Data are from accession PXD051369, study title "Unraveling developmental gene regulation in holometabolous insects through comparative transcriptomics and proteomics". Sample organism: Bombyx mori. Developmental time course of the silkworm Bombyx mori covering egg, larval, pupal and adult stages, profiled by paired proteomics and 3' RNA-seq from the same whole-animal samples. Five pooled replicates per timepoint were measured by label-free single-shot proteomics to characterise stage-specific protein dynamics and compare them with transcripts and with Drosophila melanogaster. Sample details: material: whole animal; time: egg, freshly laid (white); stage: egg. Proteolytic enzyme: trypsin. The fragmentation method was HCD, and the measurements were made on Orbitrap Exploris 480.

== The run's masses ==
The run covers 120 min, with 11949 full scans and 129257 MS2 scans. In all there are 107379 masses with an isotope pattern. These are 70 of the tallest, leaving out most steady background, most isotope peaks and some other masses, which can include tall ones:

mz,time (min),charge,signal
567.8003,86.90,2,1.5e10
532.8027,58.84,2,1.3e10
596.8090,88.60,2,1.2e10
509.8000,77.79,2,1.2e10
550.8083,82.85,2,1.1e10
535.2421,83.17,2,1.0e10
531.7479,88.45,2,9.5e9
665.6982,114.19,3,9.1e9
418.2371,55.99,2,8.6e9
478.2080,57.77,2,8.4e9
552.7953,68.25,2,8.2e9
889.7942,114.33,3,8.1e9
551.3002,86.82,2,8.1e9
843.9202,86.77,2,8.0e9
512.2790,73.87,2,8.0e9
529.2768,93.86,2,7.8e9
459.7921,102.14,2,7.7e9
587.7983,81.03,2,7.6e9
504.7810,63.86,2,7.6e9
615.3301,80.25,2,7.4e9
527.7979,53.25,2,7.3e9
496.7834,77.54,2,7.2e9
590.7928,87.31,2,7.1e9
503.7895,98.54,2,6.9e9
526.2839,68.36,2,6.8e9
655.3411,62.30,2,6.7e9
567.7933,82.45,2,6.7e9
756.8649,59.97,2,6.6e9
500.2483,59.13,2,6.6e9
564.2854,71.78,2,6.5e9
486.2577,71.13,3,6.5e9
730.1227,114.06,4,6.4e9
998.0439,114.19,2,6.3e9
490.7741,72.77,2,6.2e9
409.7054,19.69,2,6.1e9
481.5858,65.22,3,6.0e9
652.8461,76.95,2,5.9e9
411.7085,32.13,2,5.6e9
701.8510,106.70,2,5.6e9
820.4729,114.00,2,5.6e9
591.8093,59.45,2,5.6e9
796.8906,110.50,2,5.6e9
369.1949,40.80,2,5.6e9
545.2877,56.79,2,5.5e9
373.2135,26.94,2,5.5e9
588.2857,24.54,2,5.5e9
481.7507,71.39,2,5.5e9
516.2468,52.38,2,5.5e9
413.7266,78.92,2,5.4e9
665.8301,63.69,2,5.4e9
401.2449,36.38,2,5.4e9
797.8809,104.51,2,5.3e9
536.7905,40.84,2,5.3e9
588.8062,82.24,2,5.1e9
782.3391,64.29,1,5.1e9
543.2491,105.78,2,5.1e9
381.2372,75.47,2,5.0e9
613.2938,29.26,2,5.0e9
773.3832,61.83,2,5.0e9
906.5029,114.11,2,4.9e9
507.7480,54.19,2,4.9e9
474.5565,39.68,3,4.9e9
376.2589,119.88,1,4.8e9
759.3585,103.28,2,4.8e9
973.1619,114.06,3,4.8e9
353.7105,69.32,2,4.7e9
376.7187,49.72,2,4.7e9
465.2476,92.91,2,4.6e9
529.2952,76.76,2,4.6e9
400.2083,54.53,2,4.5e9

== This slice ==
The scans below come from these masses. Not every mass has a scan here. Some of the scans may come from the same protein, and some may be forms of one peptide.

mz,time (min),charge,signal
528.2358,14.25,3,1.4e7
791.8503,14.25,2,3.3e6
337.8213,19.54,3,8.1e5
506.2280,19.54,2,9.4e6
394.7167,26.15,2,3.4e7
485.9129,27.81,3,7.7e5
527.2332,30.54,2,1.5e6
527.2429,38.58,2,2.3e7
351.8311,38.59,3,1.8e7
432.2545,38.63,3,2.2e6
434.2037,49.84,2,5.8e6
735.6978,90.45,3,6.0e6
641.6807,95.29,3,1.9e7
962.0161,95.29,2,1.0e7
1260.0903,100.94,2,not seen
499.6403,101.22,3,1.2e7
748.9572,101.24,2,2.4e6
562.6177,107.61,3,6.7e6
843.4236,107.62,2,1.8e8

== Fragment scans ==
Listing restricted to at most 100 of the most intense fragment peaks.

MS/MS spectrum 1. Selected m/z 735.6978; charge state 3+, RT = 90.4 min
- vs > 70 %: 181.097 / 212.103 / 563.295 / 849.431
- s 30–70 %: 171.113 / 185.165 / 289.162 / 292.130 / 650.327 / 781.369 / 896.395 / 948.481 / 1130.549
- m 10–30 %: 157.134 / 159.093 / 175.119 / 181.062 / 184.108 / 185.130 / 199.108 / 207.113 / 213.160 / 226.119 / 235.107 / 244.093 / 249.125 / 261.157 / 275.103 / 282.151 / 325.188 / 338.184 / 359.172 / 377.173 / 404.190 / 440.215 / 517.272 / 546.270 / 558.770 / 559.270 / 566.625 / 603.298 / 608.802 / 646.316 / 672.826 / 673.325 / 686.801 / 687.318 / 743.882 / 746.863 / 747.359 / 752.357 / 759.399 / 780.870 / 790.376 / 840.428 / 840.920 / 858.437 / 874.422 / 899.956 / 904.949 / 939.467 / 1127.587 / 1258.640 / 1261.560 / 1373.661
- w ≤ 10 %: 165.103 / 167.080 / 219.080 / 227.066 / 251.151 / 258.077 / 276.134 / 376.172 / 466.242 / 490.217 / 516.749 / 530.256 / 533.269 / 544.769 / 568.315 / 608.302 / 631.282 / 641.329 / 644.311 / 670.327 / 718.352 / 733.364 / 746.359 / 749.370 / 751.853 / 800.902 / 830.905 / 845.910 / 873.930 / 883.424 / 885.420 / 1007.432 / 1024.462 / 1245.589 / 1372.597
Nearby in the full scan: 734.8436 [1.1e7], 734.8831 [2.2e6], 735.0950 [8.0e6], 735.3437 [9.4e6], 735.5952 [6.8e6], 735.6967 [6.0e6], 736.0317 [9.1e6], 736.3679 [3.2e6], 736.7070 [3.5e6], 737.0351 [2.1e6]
Fragment matches: -
Plausible peptides: not identified
Part of the spectrum fits: VIPNFMLQGGDFTNHNGTGGK [z=3] - b2+ 213.160, y3+ 261.157, y6+ 533.269, y7+ 670.327, y9+ 885.420, y13+ 1261.560

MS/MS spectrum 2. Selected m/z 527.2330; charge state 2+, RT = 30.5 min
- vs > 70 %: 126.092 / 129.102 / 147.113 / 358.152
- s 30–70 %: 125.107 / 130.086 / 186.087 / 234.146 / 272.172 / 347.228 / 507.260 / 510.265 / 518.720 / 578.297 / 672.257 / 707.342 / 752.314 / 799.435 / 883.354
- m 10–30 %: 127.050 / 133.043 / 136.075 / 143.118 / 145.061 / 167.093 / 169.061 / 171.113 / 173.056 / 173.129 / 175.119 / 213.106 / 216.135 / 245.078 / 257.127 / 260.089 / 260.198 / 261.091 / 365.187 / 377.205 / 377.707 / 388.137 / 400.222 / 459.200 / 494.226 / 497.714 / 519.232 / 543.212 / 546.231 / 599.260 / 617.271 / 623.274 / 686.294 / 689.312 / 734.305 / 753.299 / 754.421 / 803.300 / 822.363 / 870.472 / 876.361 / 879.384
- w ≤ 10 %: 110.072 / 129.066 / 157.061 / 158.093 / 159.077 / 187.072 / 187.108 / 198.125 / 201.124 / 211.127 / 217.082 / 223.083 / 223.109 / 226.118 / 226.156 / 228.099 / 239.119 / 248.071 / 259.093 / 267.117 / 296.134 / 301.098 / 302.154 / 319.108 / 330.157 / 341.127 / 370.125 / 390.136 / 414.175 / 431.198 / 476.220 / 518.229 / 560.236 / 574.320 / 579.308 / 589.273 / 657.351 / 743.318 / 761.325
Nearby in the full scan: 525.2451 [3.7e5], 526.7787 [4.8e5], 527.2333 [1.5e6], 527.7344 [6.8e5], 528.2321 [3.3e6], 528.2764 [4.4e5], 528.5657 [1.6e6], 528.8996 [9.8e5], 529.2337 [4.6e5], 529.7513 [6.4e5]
Fragment matches:
147.113,y1+ +K
234.146,y2+ +S
365.187,y3+ +M
494.226,y4+ +E
623.274,y5+ +E
752.314,y6+ +E
883.354,y7+ +M
171.113,b1+ +[Acetyl]-K
302.154,b2+ +M
431.198,b3+ +E
560.236,b4+ +E
129.102,y1-H2O+
130.086,y1-NH3+
216.135,y2-H2O+
476.220,y4-H2O+
734.305,y6-H2O+
414.175,b3-NH3+
543.212,b4-NH3+
672.257,b5-NH3+
803.300,b6-NH3+
143.118,a1+
518.229,parent-H2O++
518.720,parent-NH3++
370.125,int EEE-H2O
388.137,int EEE
390.136,int MEE
Plausible peptides:
- [Acetyl]-KMEEEMSK | 90%
Source protein: Heat shock protein hsp21.4 (Hsp21.4, Q5R1P5)

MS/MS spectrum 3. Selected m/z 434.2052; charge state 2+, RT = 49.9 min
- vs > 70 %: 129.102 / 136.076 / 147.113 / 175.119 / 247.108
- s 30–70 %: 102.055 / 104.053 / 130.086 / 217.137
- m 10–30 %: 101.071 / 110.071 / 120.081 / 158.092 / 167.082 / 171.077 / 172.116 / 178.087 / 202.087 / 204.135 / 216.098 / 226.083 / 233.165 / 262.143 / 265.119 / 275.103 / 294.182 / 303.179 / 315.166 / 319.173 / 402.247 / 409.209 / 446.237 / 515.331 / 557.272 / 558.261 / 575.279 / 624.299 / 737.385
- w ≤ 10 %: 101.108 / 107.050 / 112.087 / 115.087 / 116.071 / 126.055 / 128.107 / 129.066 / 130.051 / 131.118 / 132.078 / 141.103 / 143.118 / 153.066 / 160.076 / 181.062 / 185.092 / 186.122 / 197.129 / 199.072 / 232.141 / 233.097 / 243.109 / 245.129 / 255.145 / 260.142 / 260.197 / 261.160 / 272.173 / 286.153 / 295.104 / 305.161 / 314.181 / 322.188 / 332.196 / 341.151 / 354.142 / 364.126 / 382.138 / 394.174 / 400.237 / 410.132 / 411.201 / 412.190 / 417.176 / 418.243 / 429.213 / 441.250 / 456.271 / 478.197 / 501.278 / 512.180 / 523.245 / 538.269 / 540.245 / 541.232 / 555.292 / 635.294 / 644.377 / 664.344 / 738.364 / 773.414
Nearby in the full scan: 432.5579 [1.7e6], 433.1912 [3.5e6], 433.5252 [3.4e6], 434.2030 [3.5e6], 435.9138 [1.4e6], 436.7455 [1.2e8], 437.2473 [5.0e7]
Fragment matches:
147.113,y1+ +K
294.182,y2+ +F
441.250,y3+ +F
555.292,y4+ +N
738.364,y6+ +S[Dehydrated]N
199.072,b2+ +ES[Dehydrated]
129.102,y1-H2O+
130.086,y1-NH3+
538.269,y4-NH3+
181.062,b2-H2O+
295.104,b3-H2O+
410.132,b4-NH3+
102.055,a1+
171.077,a2+
101.108,immonium K
120.081,immonium F
Plausible peptides:
- ES[Dehydrated]NNFFK | 70%
- E[Dehydrated]SNNFFK | 15%
Source protein: Heat shock protein hsp21.4 (Hsp21.4, Q5R1P5)

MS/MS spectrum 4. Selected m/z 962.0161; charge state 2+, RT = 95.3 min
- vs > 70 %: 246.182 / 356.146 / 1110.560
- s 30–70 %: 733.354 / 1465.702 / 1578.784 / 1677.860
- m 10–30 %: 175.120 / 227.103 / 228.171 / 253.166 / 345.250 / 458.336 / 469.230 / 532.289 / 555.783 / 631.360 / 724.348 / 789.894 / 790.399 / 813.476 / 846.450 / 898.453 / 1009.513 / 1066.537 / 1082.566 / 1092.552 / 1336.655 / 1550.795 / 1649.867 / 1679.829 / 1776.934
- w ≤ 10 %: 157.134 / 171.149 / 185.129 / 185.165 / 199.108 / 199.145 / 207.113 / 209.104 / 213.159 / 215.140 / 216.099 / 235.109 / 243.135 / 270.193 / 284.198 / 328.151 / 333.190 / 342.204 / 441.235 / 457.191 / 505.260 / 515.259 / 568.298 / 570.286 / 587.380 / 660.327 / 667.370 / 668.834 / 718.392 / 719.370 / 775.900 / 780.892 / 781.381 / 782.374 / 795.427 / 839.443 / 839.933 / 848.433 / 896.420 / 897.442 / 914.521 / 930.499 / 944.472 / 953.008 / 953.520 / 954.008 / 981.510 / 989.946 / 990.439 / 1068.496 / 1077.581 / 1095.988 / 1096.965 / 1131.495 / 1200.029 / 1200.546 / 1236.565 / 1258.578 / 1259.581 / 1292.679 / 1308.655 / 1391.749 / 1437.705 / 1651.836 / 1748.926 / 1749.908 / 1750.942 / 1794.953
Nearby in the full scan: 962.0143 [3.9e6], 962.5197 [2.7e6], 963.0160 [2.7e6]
Fragment matches:
246.182,y2+ +VK
345.250,y3+ +V
458.336,y4+ +I
587.380,y5+ +E
813.476,y7+ +PE
914.521,y8+ +T
1077.581,y9+ +Y
1292.679,y11+ +SQ
1391.749,y12+ +V
270.193,b2+ +LR
532.289,b4+ +FD
631.360,b5+ +V
718.392,b6+ +S
846.450,b7+ +Q
1009.513,b8+ +Y
505.260,b8++
1110.560,b9+ +T
555.783,b9++
1336.655,b11+ +PE
668.834,b11++
1465.702,b12+ +E
733.354,b12++
1578.784,b13+ +I
789.894,b13++
1677.860,b14+ +V
1776.934,b15+ +V
228.171,y2-H2O+
253.166,b2-NH3+
515.259,b4-NH3+
1092.552,b9-H2O+
660.327,b11-NH3++
724.348,b12-H2O++
780.892,b13-H2O++
781.381,b13-NH3++
1082.566,a9+
1308.655,a11+
1437.705,a12+
1550.795,a13+
1649.867,a14+
1748.926,a15+
953.008,parent-H2O++
171.149,int VV-CO
185.165,int IV-CO
199.108,int TP
199.145,int VV
213.159,int IV
215.140,int EI-CO
216.099,int SQ
227.103,int PE
243.135,int EI
328.151,int TPE
342.204,int EIV
356.146,int PEE
457.191,int TPEE
469.230,int PEEI
568.298,int PEEIV
667.370,int PEEIVV
790.399,b13++ isotope
Plausible peptides:
- LRFDVSQYTPEEIVVK | 99%
Source protein: Heat shock protein hsp21.4 (Hsp21.4, Q5R1P5)

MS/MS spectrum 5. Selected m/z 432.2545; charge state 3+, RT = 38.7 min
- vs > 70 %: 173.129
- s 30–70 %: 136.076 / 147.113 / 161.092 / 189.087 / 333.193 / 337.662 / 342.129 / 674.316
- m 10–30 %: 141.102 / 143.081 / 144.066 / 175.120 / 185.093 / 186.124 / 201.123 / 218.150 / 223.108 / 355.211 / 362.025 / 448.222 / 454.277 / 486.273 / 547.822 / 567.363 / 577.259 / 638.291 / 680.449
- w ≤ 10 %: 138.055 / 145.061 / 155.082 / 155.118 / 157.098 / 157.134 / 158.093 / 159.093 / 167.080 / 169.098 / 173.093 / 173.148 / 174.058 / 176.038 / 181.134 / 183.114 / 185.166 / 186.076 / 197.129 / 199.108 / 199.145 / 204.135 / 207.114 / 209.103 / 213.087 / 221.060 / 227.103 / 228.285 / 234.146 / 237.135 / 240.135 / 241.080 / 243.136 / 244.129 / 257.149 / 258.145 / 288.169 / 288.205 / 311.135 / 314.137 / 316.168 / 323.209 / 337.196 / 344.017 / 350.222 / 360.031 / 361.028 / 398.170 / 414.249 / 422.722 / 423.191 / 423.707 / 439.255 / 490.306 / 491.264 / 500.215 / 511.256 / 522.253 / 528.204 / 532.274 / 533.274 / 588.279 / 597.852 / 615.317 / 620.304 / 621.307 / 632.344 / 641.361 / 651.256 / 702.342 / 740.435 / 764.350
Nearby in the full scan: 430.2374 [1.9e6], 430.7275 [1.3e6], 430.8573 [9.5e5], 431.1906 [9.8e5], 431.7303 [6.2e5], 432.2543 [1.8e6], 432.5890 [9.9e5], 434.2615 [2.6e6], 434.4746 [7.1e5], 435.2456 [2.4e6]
Fragment matches:
147.113,y1+ +K
218.150,y2+ +A
355.211,y3+ +H
454.277,y4+ +V
567.363,y5+ +L
680.449,y6+ +L
490.306,y8++ +NK[Carbamidomethyl]
547.822,y9++ +D
201.123,b2+ +TV
615.317,b5+ +DNK[Carbamidomethyl]
337.196,y3-H2O+
183.114,b2-H2O+
173.129,a2+
350.222,int LVH
Plausible peptides:
- TVDNK[Carbamidomethyl]LLVHAK | 70%
Source protein: Heat shock protein hsp21.4 (Hsp21.4, Q5R1P5), if the peptide is right

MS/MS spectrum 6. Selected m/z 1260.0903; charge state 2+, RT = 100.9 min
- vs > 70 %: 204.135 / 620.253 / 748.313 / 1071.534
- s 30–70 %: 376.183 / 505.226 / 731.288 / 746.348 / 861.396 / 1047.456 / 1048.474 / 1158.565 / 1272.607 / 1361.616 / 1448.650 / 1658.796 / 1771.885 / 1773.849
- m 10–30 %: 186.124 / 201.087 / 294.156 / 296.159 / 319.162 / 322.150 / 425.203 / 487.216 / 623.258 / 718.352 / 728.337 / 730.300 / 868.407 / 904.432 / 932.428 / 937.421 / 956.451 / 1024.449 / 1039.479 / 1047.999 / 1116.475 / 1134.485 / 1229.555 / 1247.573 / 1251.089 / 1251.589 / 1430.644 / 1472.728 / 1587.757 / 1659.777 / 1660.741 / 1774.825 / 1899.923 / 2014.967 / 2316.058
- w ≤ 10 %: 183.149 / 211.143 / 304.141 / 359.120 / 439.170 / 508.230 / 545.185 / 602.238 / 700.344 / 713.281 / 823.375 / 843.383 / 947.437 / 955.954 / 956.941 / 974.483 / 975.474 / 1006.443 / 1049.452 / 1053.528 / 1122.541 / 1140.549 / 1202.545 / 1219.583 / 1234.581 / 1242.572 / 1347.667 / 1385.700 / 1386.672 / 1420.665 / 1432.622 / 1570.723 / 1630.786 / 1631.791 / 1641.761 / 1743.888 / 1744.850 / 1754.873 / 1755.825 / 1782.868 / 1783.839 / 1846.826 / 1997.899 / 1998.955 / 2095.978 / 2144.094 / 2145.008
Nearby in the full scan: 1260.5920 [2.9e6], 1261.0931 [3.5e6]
Fragment matches:
204.135,y2+ +GK
319.162,y3+ +D
376.183,y4+ +G
505.226,y5+ +E
620.253,y6+ +D
748.313,y7+ +Q
861.396,y8+ +I
974.483,y9+ +L
1071.534,y10+ +P
1158.565,y11+ +S
1272.607,y12+ +N
1385.700,y13+ +L
1472.728,y14+ +S
1587.757,y15+ +D
1773.849,y16+ +W
955.954,y17++ +H
1047.999,y19++ +PS
296.159,b3+ +[Gln->pyro-Glu]-QLA
425.203,b4+ +E
746.348,b7+ +PSH
932.428,b8+ +W
1047.456,b9+ +D
1134.485,b10+ +S
1247.573,b11+ +L
1361.616,b12+ +N
1448.650,b13+ +S
1658.796,b15+ +PL
1771.885,b16+ +I
1899.923,b17+ +Q
2014.967,b18+ +D
2316.058,b21+ +EGD
186.124,y2-H2O+
487.216,y5-H2O+
602.238,y6-H2O+
730.300,y7-H2O+
731.288,y7-NH3+
843.383,y8-H2O+
1053.528,y10-H2O+
1140.549,y11-H2O+
1570.723,y15-NH3+
1755.825,y16-H2O+
947.437,y17-NH3++
1039.479,y19-NH3++
728.337,b7-H2O+
1116.475,b10-H2O+
1229.555,b11-H2O+
1430.644,b13-H2O+
1641.761,b15-NH3+
718.352,a7+
904.432,a8+
1219.583,a11+
1630.786,a15+
1251.089,parent-H2O++
1251.589,parent-NH3++
183.149,int PL-CO
201.087,int AE
211.143,int PL
304.141,int PSH-H2O
322.150,int PSH
359.120,int EGDG
439.170,int HWD
508.230,int PSHW
623.258,int PSHWD
956.451,y17++ isotope
1631.791,a15+ isotope
Plausible peptides:
- [Gln->pyro-Glu]-QLAEPSHWDSLNSPLIQDEGDGK | 99%
Source protein: Heat shock protein hsp21.4 (Hsp21.4, Q5R1P5)

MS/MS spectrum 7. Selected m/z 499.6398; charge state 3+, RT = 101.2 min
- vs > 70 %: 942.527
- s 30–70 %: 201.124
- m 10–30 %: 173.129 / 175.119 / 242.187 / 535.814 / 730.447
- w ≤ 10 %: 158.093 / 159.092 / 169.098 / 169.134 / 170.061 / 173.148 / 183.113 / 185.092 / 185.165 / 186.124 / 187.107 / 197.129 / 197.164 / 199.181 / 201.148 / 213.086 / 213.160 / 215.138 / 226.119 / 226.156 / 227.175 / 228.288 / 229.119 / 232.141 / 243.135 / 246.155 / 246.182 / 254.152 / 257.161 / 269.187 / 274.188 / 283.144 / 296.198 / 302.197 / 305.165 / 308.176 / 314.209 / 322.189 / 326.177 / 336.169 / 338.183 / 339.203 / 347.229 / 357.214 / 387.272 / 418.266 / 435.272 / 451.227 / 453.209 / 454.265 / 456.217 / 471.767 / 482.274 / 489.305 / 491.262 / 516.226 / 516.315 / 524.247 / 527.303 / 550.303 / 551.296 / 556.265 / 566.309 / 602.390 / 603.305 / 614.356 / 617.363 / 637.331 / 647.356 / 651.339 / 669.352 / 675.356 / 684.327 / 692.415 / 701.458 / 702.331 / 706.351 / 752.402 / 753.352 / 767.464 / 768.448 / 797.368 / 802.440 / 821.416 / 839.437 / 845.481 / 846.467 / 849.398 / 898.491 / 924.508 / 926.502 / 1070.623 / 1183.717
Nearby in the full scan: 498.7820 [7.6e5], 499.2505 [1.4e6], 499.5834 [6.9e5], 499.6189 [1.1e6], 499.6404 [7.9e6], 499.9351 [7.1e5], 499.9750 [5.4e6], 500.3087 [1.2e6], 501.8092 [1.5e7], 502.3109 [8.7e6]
Fragment matches:
175.119,y1+ +R
274.188,y2+ +V
387.272,y3+ +L
516.315,y4+ +E
617.363,y5+ +T
730.447,y6+ +L
845.481,y7+ +D
942.527,y8+ +P
471.767,y8++
1070.623,y9+ +K
535.814,y9++
1183.717,y10+ +L
692.415,y12++ +SL
201.124,b2+ +IS
314.209,b3+ +L
767.464,b7+
158.093,y1-NH3+
257.161,y2-NH3+
357.214,y6-NH3++
924.508,y8-H2O+
527.303,y9-NH3++
183.113,b2-H2O+
296.198,b3-H2O+
173.129,a2+
185.092,int PD-CO
185.165,int LV-CO
197.129,int LT-H2O
199.181,int LL-CO
213.086,int PD
213.160,int LV
215.138,int LT
226.156,int KP
227.175,int LL
229.119,int DL
242.187,int LK
243.135,int EL
454.265,int LKPD
556.265,int PDLTE
Plausible peptides:
- ISLLKPDLTELVR | 99%
Source protein: Vitelline membrane associated protein P30 (Q8WSJ1)

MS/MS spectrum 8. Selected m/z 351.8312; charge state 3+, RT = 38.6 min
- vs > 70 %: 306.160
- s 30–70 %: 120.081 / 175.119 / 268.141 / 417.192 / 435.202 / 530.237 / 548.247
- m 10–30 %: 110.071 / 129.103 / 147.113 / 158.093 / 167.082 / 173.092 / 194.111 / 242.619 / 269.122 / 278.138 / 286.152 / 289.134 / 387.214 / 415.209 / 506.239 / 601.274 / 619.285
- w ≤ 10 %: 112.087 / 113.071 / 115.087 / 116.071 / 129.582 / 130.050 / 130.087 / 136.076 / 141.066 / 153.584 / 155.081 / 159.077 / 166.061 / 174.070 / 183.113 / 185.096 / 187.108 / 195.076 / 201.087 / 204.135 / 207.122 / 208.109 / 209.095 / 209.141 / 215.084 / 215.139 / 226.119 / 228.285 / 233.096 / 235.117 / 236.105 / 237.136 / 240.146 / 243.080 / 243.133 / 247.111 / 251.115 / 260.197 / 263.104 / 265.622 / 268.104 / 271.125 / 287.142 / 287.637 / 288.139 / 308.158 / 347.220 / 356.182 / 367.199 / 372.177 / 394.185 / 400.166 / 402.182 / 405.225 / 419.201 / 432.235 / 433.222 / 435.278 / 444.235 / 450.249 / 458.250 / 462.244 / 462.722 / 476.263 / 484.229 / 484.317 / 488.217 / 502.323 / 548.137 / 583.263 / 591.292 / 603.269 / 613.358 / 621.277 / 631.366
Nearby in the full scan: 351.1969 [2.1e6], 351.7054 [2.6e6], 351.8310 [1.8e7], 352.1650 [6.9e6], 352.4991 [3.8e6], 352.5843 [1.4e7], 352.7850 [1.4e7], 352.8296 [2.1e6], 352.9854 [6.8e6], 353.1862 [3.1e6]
Fragment matches:
175.119,y1+ +R
306.160,y2+ +M
153.584,y2++
435.202,y3+ +E
506.239,y4+ +A
462.722,y7++ +RFD
286.152,b2+ +ER
433.222,b3+ +F
548.247,b4+ +D
619.285,b5+ +A
158.093,y1-NH3+
289.134,y2-NH3+
417.192,y3-H2O+
268.141,b2-H2O+
269.122,b2-NH3+
415.209,b3-H2O+
208.109,b3-H2O++
530.237,b4-H2O+
265.622,b4-H2O++
601.274,b5-H2O+
405.225,a3+
591.292,a5+
173.092,int AE-CO
201.087,int AE
263.104,int FD
419.201,int RFD
112.087,immonium R-NH3
120.081,immonium F
Plausible peptides:
- ERFDAEMR | 99%
Source protein: Heat shock protein hsp21.4 (Hsp21.4, Q5R1P5)

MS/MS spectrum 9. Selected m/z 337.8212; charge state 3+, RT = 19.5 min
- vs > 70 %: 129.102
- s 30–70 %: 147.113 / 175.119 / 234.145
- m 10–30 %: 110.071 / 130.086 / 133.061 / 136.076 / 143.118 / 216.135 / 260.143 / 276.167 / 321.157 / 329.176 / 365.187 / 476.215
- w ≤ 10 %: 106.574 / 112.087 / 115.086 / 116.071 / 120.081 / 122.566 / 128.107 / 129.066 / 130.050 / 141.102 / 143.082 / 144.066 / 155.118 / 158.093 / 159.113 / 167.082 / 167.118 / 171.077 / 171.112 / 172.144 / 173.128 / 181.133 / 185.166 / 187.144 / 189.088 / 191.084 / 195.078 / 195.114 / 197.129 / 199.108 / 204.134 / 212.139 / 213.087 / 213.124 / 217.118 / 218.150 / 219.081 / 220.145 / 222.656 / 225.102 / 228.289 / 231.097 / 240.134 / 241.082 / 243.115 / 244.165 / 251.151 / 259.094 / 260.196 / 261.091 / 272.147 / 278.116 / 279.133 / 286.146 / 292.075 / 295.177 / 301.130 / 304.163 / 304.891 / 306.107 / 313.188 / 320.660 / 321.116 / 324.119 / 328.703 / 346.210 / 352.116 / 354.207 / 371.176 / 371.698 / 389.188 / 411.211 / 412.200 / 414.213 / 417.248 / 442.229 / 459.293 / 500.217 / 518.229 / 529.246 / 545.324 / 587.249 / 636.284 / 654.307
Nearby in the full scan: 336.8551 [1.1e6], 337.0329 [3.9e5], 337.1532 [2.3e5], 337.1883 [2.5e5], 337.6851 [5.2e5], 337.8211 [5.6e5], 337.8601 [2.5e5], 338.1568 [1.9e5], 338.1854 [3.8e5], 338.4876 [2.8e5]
Relative to scan 2, this peptide measures about 42.01 Da lighter. Recurring here: that scan's y1+, y2+ and y3+. Shifted by that mass: that scan's b2+ to 260.143, b3+ to 389.188, b4+ to 518.229.
Fragment matches:
147.113,y1+ +K
234.145,y2+ +S
365.187,y3+ +M
260.143,b2+ +KM
389.188,b3+ +E
518.229,b4+ +E
129.102,y1-H2O+
130.086,y1-NH3+
216.135,y2-H2O+
217.118,y2-NH3+
476.215,y4-H2O+
243.115,b2-NH3+
371.176,b3-H2O+
500.217,b4-H2O+
Plausible peptides:
- KMEEEMSK | 98%
Source protein: Heat shock protein hsp21.4 (Hsp21.4, Q5R1P5)

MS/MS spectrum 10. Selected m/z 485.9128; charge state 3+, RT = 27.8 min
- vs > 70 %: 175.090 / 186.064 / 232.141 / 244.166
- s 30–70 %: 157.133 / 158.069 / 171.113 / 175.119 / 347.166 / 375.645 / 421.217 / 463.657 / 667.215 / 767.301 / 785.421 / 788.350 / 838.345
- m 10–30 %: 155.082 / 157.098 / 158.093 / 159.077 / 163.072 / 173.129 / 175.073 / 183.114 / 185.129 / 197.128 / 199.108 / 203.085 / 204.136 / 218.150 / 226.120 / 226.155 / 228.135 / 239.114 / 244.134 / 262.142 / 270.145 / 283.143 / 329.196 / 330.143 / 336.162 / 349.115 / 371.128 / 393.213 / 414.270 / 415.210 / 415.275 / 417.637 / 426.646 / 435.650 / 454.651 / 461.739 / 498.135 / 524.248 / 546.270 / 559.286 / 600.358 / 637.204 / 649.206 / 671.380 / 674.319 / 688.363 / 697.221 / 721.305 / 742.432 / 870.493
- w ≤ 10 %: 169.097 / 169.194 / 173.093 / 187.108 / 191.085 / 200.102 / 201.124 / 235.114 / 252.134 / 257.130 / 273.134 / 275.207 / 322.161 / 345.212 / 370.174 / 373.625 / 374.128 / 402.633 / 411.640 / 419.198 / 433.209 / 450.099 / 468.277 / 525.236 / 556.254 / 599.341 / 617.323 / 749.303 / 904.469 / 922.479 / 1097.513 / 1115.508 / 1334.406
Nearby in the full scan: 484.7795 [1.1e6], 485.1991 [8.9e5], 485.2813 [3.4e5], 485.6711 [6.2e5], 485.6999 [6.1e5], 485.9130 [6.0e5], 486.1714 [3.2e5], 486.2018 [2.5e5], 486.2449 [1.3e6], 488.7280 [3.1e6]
Fragment matches:
244.166,y2+ +PK
345.212,y3+ +T
617.323,y6+ +NSA
688.363,y7+ +A
785.421,y8+ +P
393.213,y8++
922.479,y9+ +H
461.739,y9++
199.108,b2+ +PT
270.145,b3+ +A
433.209,b4+ +Y
336.162,b6++ +TH
556.254,b11++
226.155,y2-H2O+
904.469,y9-H2O+
252.134,b3-H2O+
171.113,a2+
Plausible peptides:
- PTAYTHPANSATPK | 99%
Source protein: Vitelline membrane associated protein P30 (Q8WSJ1)

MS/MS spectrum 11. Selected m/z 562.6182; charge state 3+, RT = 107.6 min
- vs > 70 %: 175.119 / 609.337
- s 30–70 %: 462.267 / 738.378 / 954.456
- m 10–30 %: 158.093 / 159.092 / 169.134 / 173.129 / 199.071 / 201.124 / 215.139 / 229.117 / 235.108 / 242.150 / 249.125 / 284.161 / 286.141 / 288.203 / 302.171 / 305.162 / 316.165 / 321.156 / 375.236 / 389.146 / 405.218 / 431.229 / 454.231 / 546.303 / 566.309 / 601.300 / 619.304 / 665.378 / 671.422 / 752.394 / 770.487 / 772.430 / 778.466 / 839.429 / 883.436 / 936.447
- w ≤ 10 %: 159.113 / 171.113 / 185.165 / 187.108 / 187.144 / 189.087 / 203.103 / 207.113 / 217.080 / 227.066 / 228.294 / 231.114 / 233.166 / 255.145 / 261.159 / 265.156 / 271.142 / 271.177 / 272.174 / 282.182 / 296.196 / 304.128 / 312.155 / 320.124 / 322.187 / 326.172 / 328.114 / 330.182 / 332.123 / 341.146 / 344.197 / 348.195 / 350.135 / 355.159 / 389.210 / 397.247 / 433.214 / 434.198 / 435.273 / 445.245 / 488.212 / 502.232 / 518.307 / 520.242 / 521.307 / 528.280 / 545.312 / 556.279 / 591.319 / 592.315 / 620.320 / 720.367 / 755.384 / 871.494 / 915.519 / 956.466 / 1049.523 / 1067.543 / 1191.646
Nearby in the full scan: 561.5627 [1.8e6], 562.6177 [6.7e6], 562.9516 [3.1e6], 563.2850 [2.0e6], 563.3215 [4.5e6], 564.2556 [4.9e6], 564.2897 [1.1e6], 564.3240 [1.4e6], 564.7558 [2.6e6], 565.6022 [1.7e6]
Fragment matches:
175.119,y1+ +R
288.203,y2+ +I
375.236,y3+ +S
462.267,y4+ +S
609.337,y5+ +F
738.378,y6+ +E
839.429,y7+ +T
954.456,y8+ +D
1067.543,y9+ +I
171.113,b2+ +LG
286.141,b3+ +D
520.242,b5+ +FS
619.304,b6+ +V
158.093,y1-NH3+
271.177,y2-NH3+
445.245,y4-NH3+
592.315,y5-NH3+
720.367,y6-H2O+
936.447,y8-H2O+
1049.523,y9-H2O+
502.232,b5-H2O+
601.300,b6-H2O+
591.319,a6+
159.113,int SV-CO
173.129,int SI-CO
187.108,int SV
189.087,int DT-CO
199.071,int DT-H2O
201.124,int SI
207.113,int FS-CO
217.080,int DT
229.117,int ID
235.108,int FS
320.124,int GDF
332.123,int DFS-H2O
350.135,int DFS
Plausible peptides:
- LGDFSVIDTEFSSIR | 99%
Source protein: Heat shock protein hsp21.4 (Hsp21.4, Q5R1P5)

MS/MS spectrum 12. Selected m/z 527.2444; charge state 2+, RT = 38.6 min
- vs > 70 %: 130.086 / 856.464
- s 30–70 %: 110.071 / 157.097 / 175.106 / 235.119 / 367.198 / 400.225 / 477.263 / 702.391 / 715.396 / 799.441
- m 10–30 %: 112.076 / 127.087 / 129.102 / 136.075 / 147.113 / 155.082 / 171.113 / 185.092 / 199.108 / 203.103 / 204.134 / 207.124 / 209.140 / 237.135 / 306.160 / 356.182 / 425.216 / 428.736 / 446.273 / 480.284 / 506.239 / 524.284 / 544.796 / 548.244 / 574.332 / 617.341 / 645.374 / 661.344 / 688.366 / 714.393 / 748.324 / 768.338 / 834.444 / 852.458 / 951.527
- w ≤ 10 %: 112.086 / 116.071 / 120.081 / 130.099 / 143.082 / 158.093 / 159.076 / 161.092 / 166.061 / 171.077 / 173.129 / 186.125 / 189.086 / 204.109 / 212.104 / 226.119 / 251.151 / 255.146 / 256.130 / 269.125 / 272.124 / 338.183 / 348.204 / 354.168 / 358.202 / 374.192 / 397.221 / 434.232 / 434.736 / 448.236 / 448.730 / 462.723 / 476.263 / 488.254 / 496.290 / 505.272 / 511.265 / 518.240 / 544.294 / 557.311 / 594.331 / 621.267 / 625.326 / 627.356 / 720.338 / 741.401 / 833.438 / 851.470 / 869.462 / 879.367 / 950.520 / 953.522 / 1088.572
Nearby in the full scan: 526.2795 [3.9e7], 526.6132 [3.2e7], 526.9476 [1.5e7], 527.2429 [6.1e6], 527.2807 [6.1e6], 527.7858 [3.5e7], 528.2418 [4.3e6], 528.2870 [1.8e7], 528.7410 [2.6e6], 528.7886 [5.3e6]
The same neutral mass as scan 8, at another charge and at about the same time. The peaks in common include scan 8's b4+, y2+, y4+ and y7++.
Fragment matches:
306.160,y2+ +MR
506.239,y4+ +AE
621.267,y5+ +D
768.338,y6+ +F
462.723,y7++ +R
548.244,b4+
748.324,b6+ +AE
879.367,b7+ +M
158.093,y1-NH3+
269.125,b2-NH3+
518.240,parent-H2O++
112.086,immonium R-NH3
120.081,immonium F
Plausible peptides:
- ERFDAEMR | 90%
Source protein: Heat shock protein hsp21.4 (Hsp21.4, Q5R1P5)
Probable second peptide in the scan: TPGPGAQSALR [z=2] - b2+ 199.108, b3+ 256.130, y4+ 446.273, y5+ 574.332, y7+ 702.391, y8+ 799.441, y9+ 856.464, y10+ 953.522

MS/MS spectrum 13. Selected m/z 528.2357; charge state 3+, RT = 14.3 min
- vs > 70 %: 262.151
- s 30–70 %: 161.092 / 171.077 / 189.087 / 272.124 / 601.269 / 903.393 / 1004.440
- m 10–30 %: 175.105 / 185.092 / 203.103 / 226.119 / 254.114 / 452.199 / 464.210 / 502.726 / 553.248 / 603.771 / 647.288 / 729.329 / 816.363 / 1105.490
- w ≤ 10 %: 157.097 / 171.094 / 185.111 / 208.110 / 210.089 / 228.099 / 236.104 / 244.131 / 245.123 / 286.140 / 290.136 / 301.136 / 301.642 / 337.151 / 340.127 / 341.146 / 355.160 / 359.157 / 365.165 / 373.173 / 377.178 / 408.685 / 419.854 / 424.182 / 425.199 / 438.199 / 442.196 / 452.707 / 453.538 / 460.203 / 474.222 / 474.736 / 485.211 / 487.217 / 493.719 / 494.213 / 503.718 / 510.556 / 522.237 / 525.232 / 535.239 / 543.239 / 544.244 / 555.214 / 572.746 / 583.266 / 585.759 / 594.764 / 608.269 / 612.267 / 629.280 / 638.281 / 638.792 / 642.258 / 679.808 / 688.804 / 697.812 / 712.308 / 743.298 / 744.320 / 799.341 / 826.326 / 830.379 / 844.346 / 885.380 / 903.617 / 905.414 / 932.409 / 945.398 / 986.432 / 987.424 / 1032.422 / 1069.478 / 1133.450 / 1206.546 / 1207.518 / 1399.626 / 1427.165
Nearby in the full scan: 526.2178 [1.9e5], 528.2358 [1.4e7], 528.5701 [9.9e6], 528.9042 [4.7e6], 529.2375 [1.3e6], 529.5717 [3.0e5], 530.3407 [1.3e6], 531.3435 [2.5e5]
Fragment matches:
262.151,y2+ +SR
377.178,y3+ +D
464.210,y4+ +S
601.269,y5+ +H
301.136,y5++
729.329,y6+ +Q
365.165,y6++
816.363,y7+ +S
408.685,y7++
903.393,y8+ +S
452.199,y8++
1004.440,y9+ +T
502.726,y9++
1105.490,y10+ +T
553.248,y10++
647.288,y12++ +ST
697.812,y13++ +T
189.087,b2+ +ST
290.136,b3+ +T
603.771,b12++
245.123,y2-NH3+
712.308,y6-NH3+
799.341,y7-NH3+
885.380,y8-H2O+
986.432,y9-H2O+
493.719,y9-H2O++
494.213,y9-NH3++
544.244,y10-H2O++
638.281,y12-H2O++
688.804,y13-H2O++
171.077,b2-H2O+
272.124,b3-H2O+
359.157,b4-H2O+
460.203,b5-H2O+
594.764,b12-H2O++
161.092,a2+
522.237,parent-H2O+++
185.092,int TT-H2O
203.103,int TT
340.127,int HSD
Plausible peptides:
- STTSTTTSSQHSDSR | 99%
Source protein: Heat shock protein hsp21.4 (Hsp21.4, Q5R1P5)

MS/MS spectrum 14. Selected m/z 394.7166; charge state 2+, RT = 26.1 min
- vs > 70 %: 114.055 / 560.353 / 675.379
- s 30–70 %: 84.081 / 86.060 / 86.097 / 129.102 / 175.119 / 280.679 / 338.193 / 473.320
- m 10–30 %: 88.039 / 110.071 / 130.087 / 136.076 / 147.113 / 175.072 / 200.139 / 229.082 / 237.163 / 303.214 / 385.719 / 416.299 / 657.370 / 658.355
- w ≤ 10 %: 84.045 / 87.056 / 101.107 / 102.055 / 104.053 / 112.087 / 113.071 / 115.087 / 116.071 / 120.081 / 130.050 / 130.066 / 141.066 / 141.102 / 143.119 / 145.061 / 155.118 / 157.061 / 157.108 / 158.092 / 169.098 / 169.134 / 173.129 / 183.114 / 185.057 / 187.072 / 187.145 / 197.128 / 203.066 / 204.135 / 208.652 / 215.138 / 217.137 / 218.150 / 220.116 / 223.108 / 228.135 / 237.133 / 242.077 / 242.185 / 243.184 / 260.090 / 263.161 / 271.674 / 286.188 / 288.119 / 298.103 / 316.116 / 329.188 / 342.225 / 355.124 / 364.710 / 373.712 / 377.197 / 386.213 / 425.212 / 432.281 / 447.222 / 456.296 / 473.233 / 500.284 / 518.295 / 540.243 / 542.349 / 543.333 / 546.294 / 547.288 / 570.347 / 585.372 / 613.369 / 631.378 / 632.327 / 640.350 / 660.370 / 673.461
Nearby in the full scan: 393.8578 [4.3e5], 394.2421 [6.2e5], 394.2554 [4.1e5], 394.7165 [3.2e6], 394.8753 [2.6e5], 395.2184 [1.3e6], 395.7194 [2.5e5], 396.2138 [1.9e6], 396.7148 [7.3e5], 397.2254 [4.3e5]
Fragment matches:
175.119,y1+ +R
303.214,y2+ +K
416.299,y3+ +L
473.320,y4+ +G
237.163,y4++
560.353,y5+ +S
280.679,y5++
675.379,y6+ +D
338.193,y6++
114.055,b1+ +[Acetyl]-A
229.082,b2+ +D
316.116,b3+ +S
157.108,y1-H2O+
158.092,y1-NH3+
286.188,y2-NH3+
456.296,y4-NH3+
271.674,y5-H2O++
657.370,y6-H2O+
658.355,y6-NH3+
329.188,y6-H2O++
298.103,b3-H2O+
355.124,b4-H2O+
86.060,a1+
288.119,a3+
145.061,int SG
175.072,int DS-CO
185.057,int DS-H2O
203.066,int DS
242.077,int DSG-H2O
242.185,int LK
260.090,int DSG
84.081,immonium K-NH3
86.097,immonium L/I
88.039,immonium D
101.107,immonium K
112.087,immonium R-NH3
Plausible peptides:
- [Acetyl]-ADSGLKR | 99%
Source protein: Heat shock protein hsp21.4 (Hsp21.4, Q5R1P5)

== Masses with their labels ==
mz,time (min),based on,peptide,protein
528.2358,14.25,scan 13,STTSTTTSSQHSDSR,Hsp21.4
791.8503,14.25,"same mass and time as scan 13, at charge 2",STTSTTTSSQHSDSR,Hsp21.4
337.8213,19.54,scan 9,KMEEEMSK,Hsp21.4
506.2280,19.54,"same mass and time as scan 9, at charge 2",KMEEEMSK,Hsp21.4
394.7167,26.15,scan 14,[Acetyl]-ADSGLKR,Hsp21.4
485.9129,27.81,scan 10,PTAYTHPANSATPK,Vitelline membrane associated protein P30 (Q8WSJ1)
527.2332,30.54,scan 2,[Acetyl]-KMEEEMSK,Hsp21.4
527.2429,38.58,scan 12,ERFDAEMR,Hsp21.4
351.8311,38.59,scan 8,ERFDAEMR,Hsp21.4
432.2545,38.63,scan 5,TVDNK[Carbamidomethyl]LLVHAK (uncertain),"Hsp21.4, if the peptide is right"
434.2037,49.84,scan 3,ES[Dehydrated]NNFFK (site uncertain),Hsp21.4
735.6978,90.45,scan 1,unassigned,-
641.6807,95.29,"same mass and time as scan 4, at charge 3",LRFDVSQYTPEEIVVK,Hsp21.4
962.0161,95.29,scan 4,LRFDVSQYTPEEIVVK,Hsp21.4
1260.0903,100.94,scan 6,[Gln->pyro-Glu]-QLAEPSHWDSLNSPLIQDEGDGK,Hsp21.4
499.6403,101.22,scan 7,ISLLKPDLTELVR,Vitelline membrane associated protein P30 (Q8WSJ1)
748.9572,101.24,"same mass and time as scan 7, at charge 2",ISLLKPDLTELVR,Vitelline membrane associated protein P30 (Q8WSJ1)
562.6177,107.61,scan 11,LGDFSVIDTEFSSIR,Hsp21.4
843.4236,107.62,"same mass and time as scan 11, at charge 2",LGDFSVIDTEFSSIR,Hsp21.4

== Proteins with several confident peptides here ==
- Scans 2, 3, 4, 6, 8, 9, 11, 12, 13 and 14: 8 peptides of Heat shock protein hsp21.4 (Hsp21.4, Q5R1P5). These scans cover residues 2-8, 14-44, 53-97 and 101-116 of its 187 residues. Scan 5 may belong here too.
- Scans 7 and 10: 2 peptides of Vitelline membrane associated protein P30 (Q8WSJ1). These scans cover residues 140-166 of its 272 residues.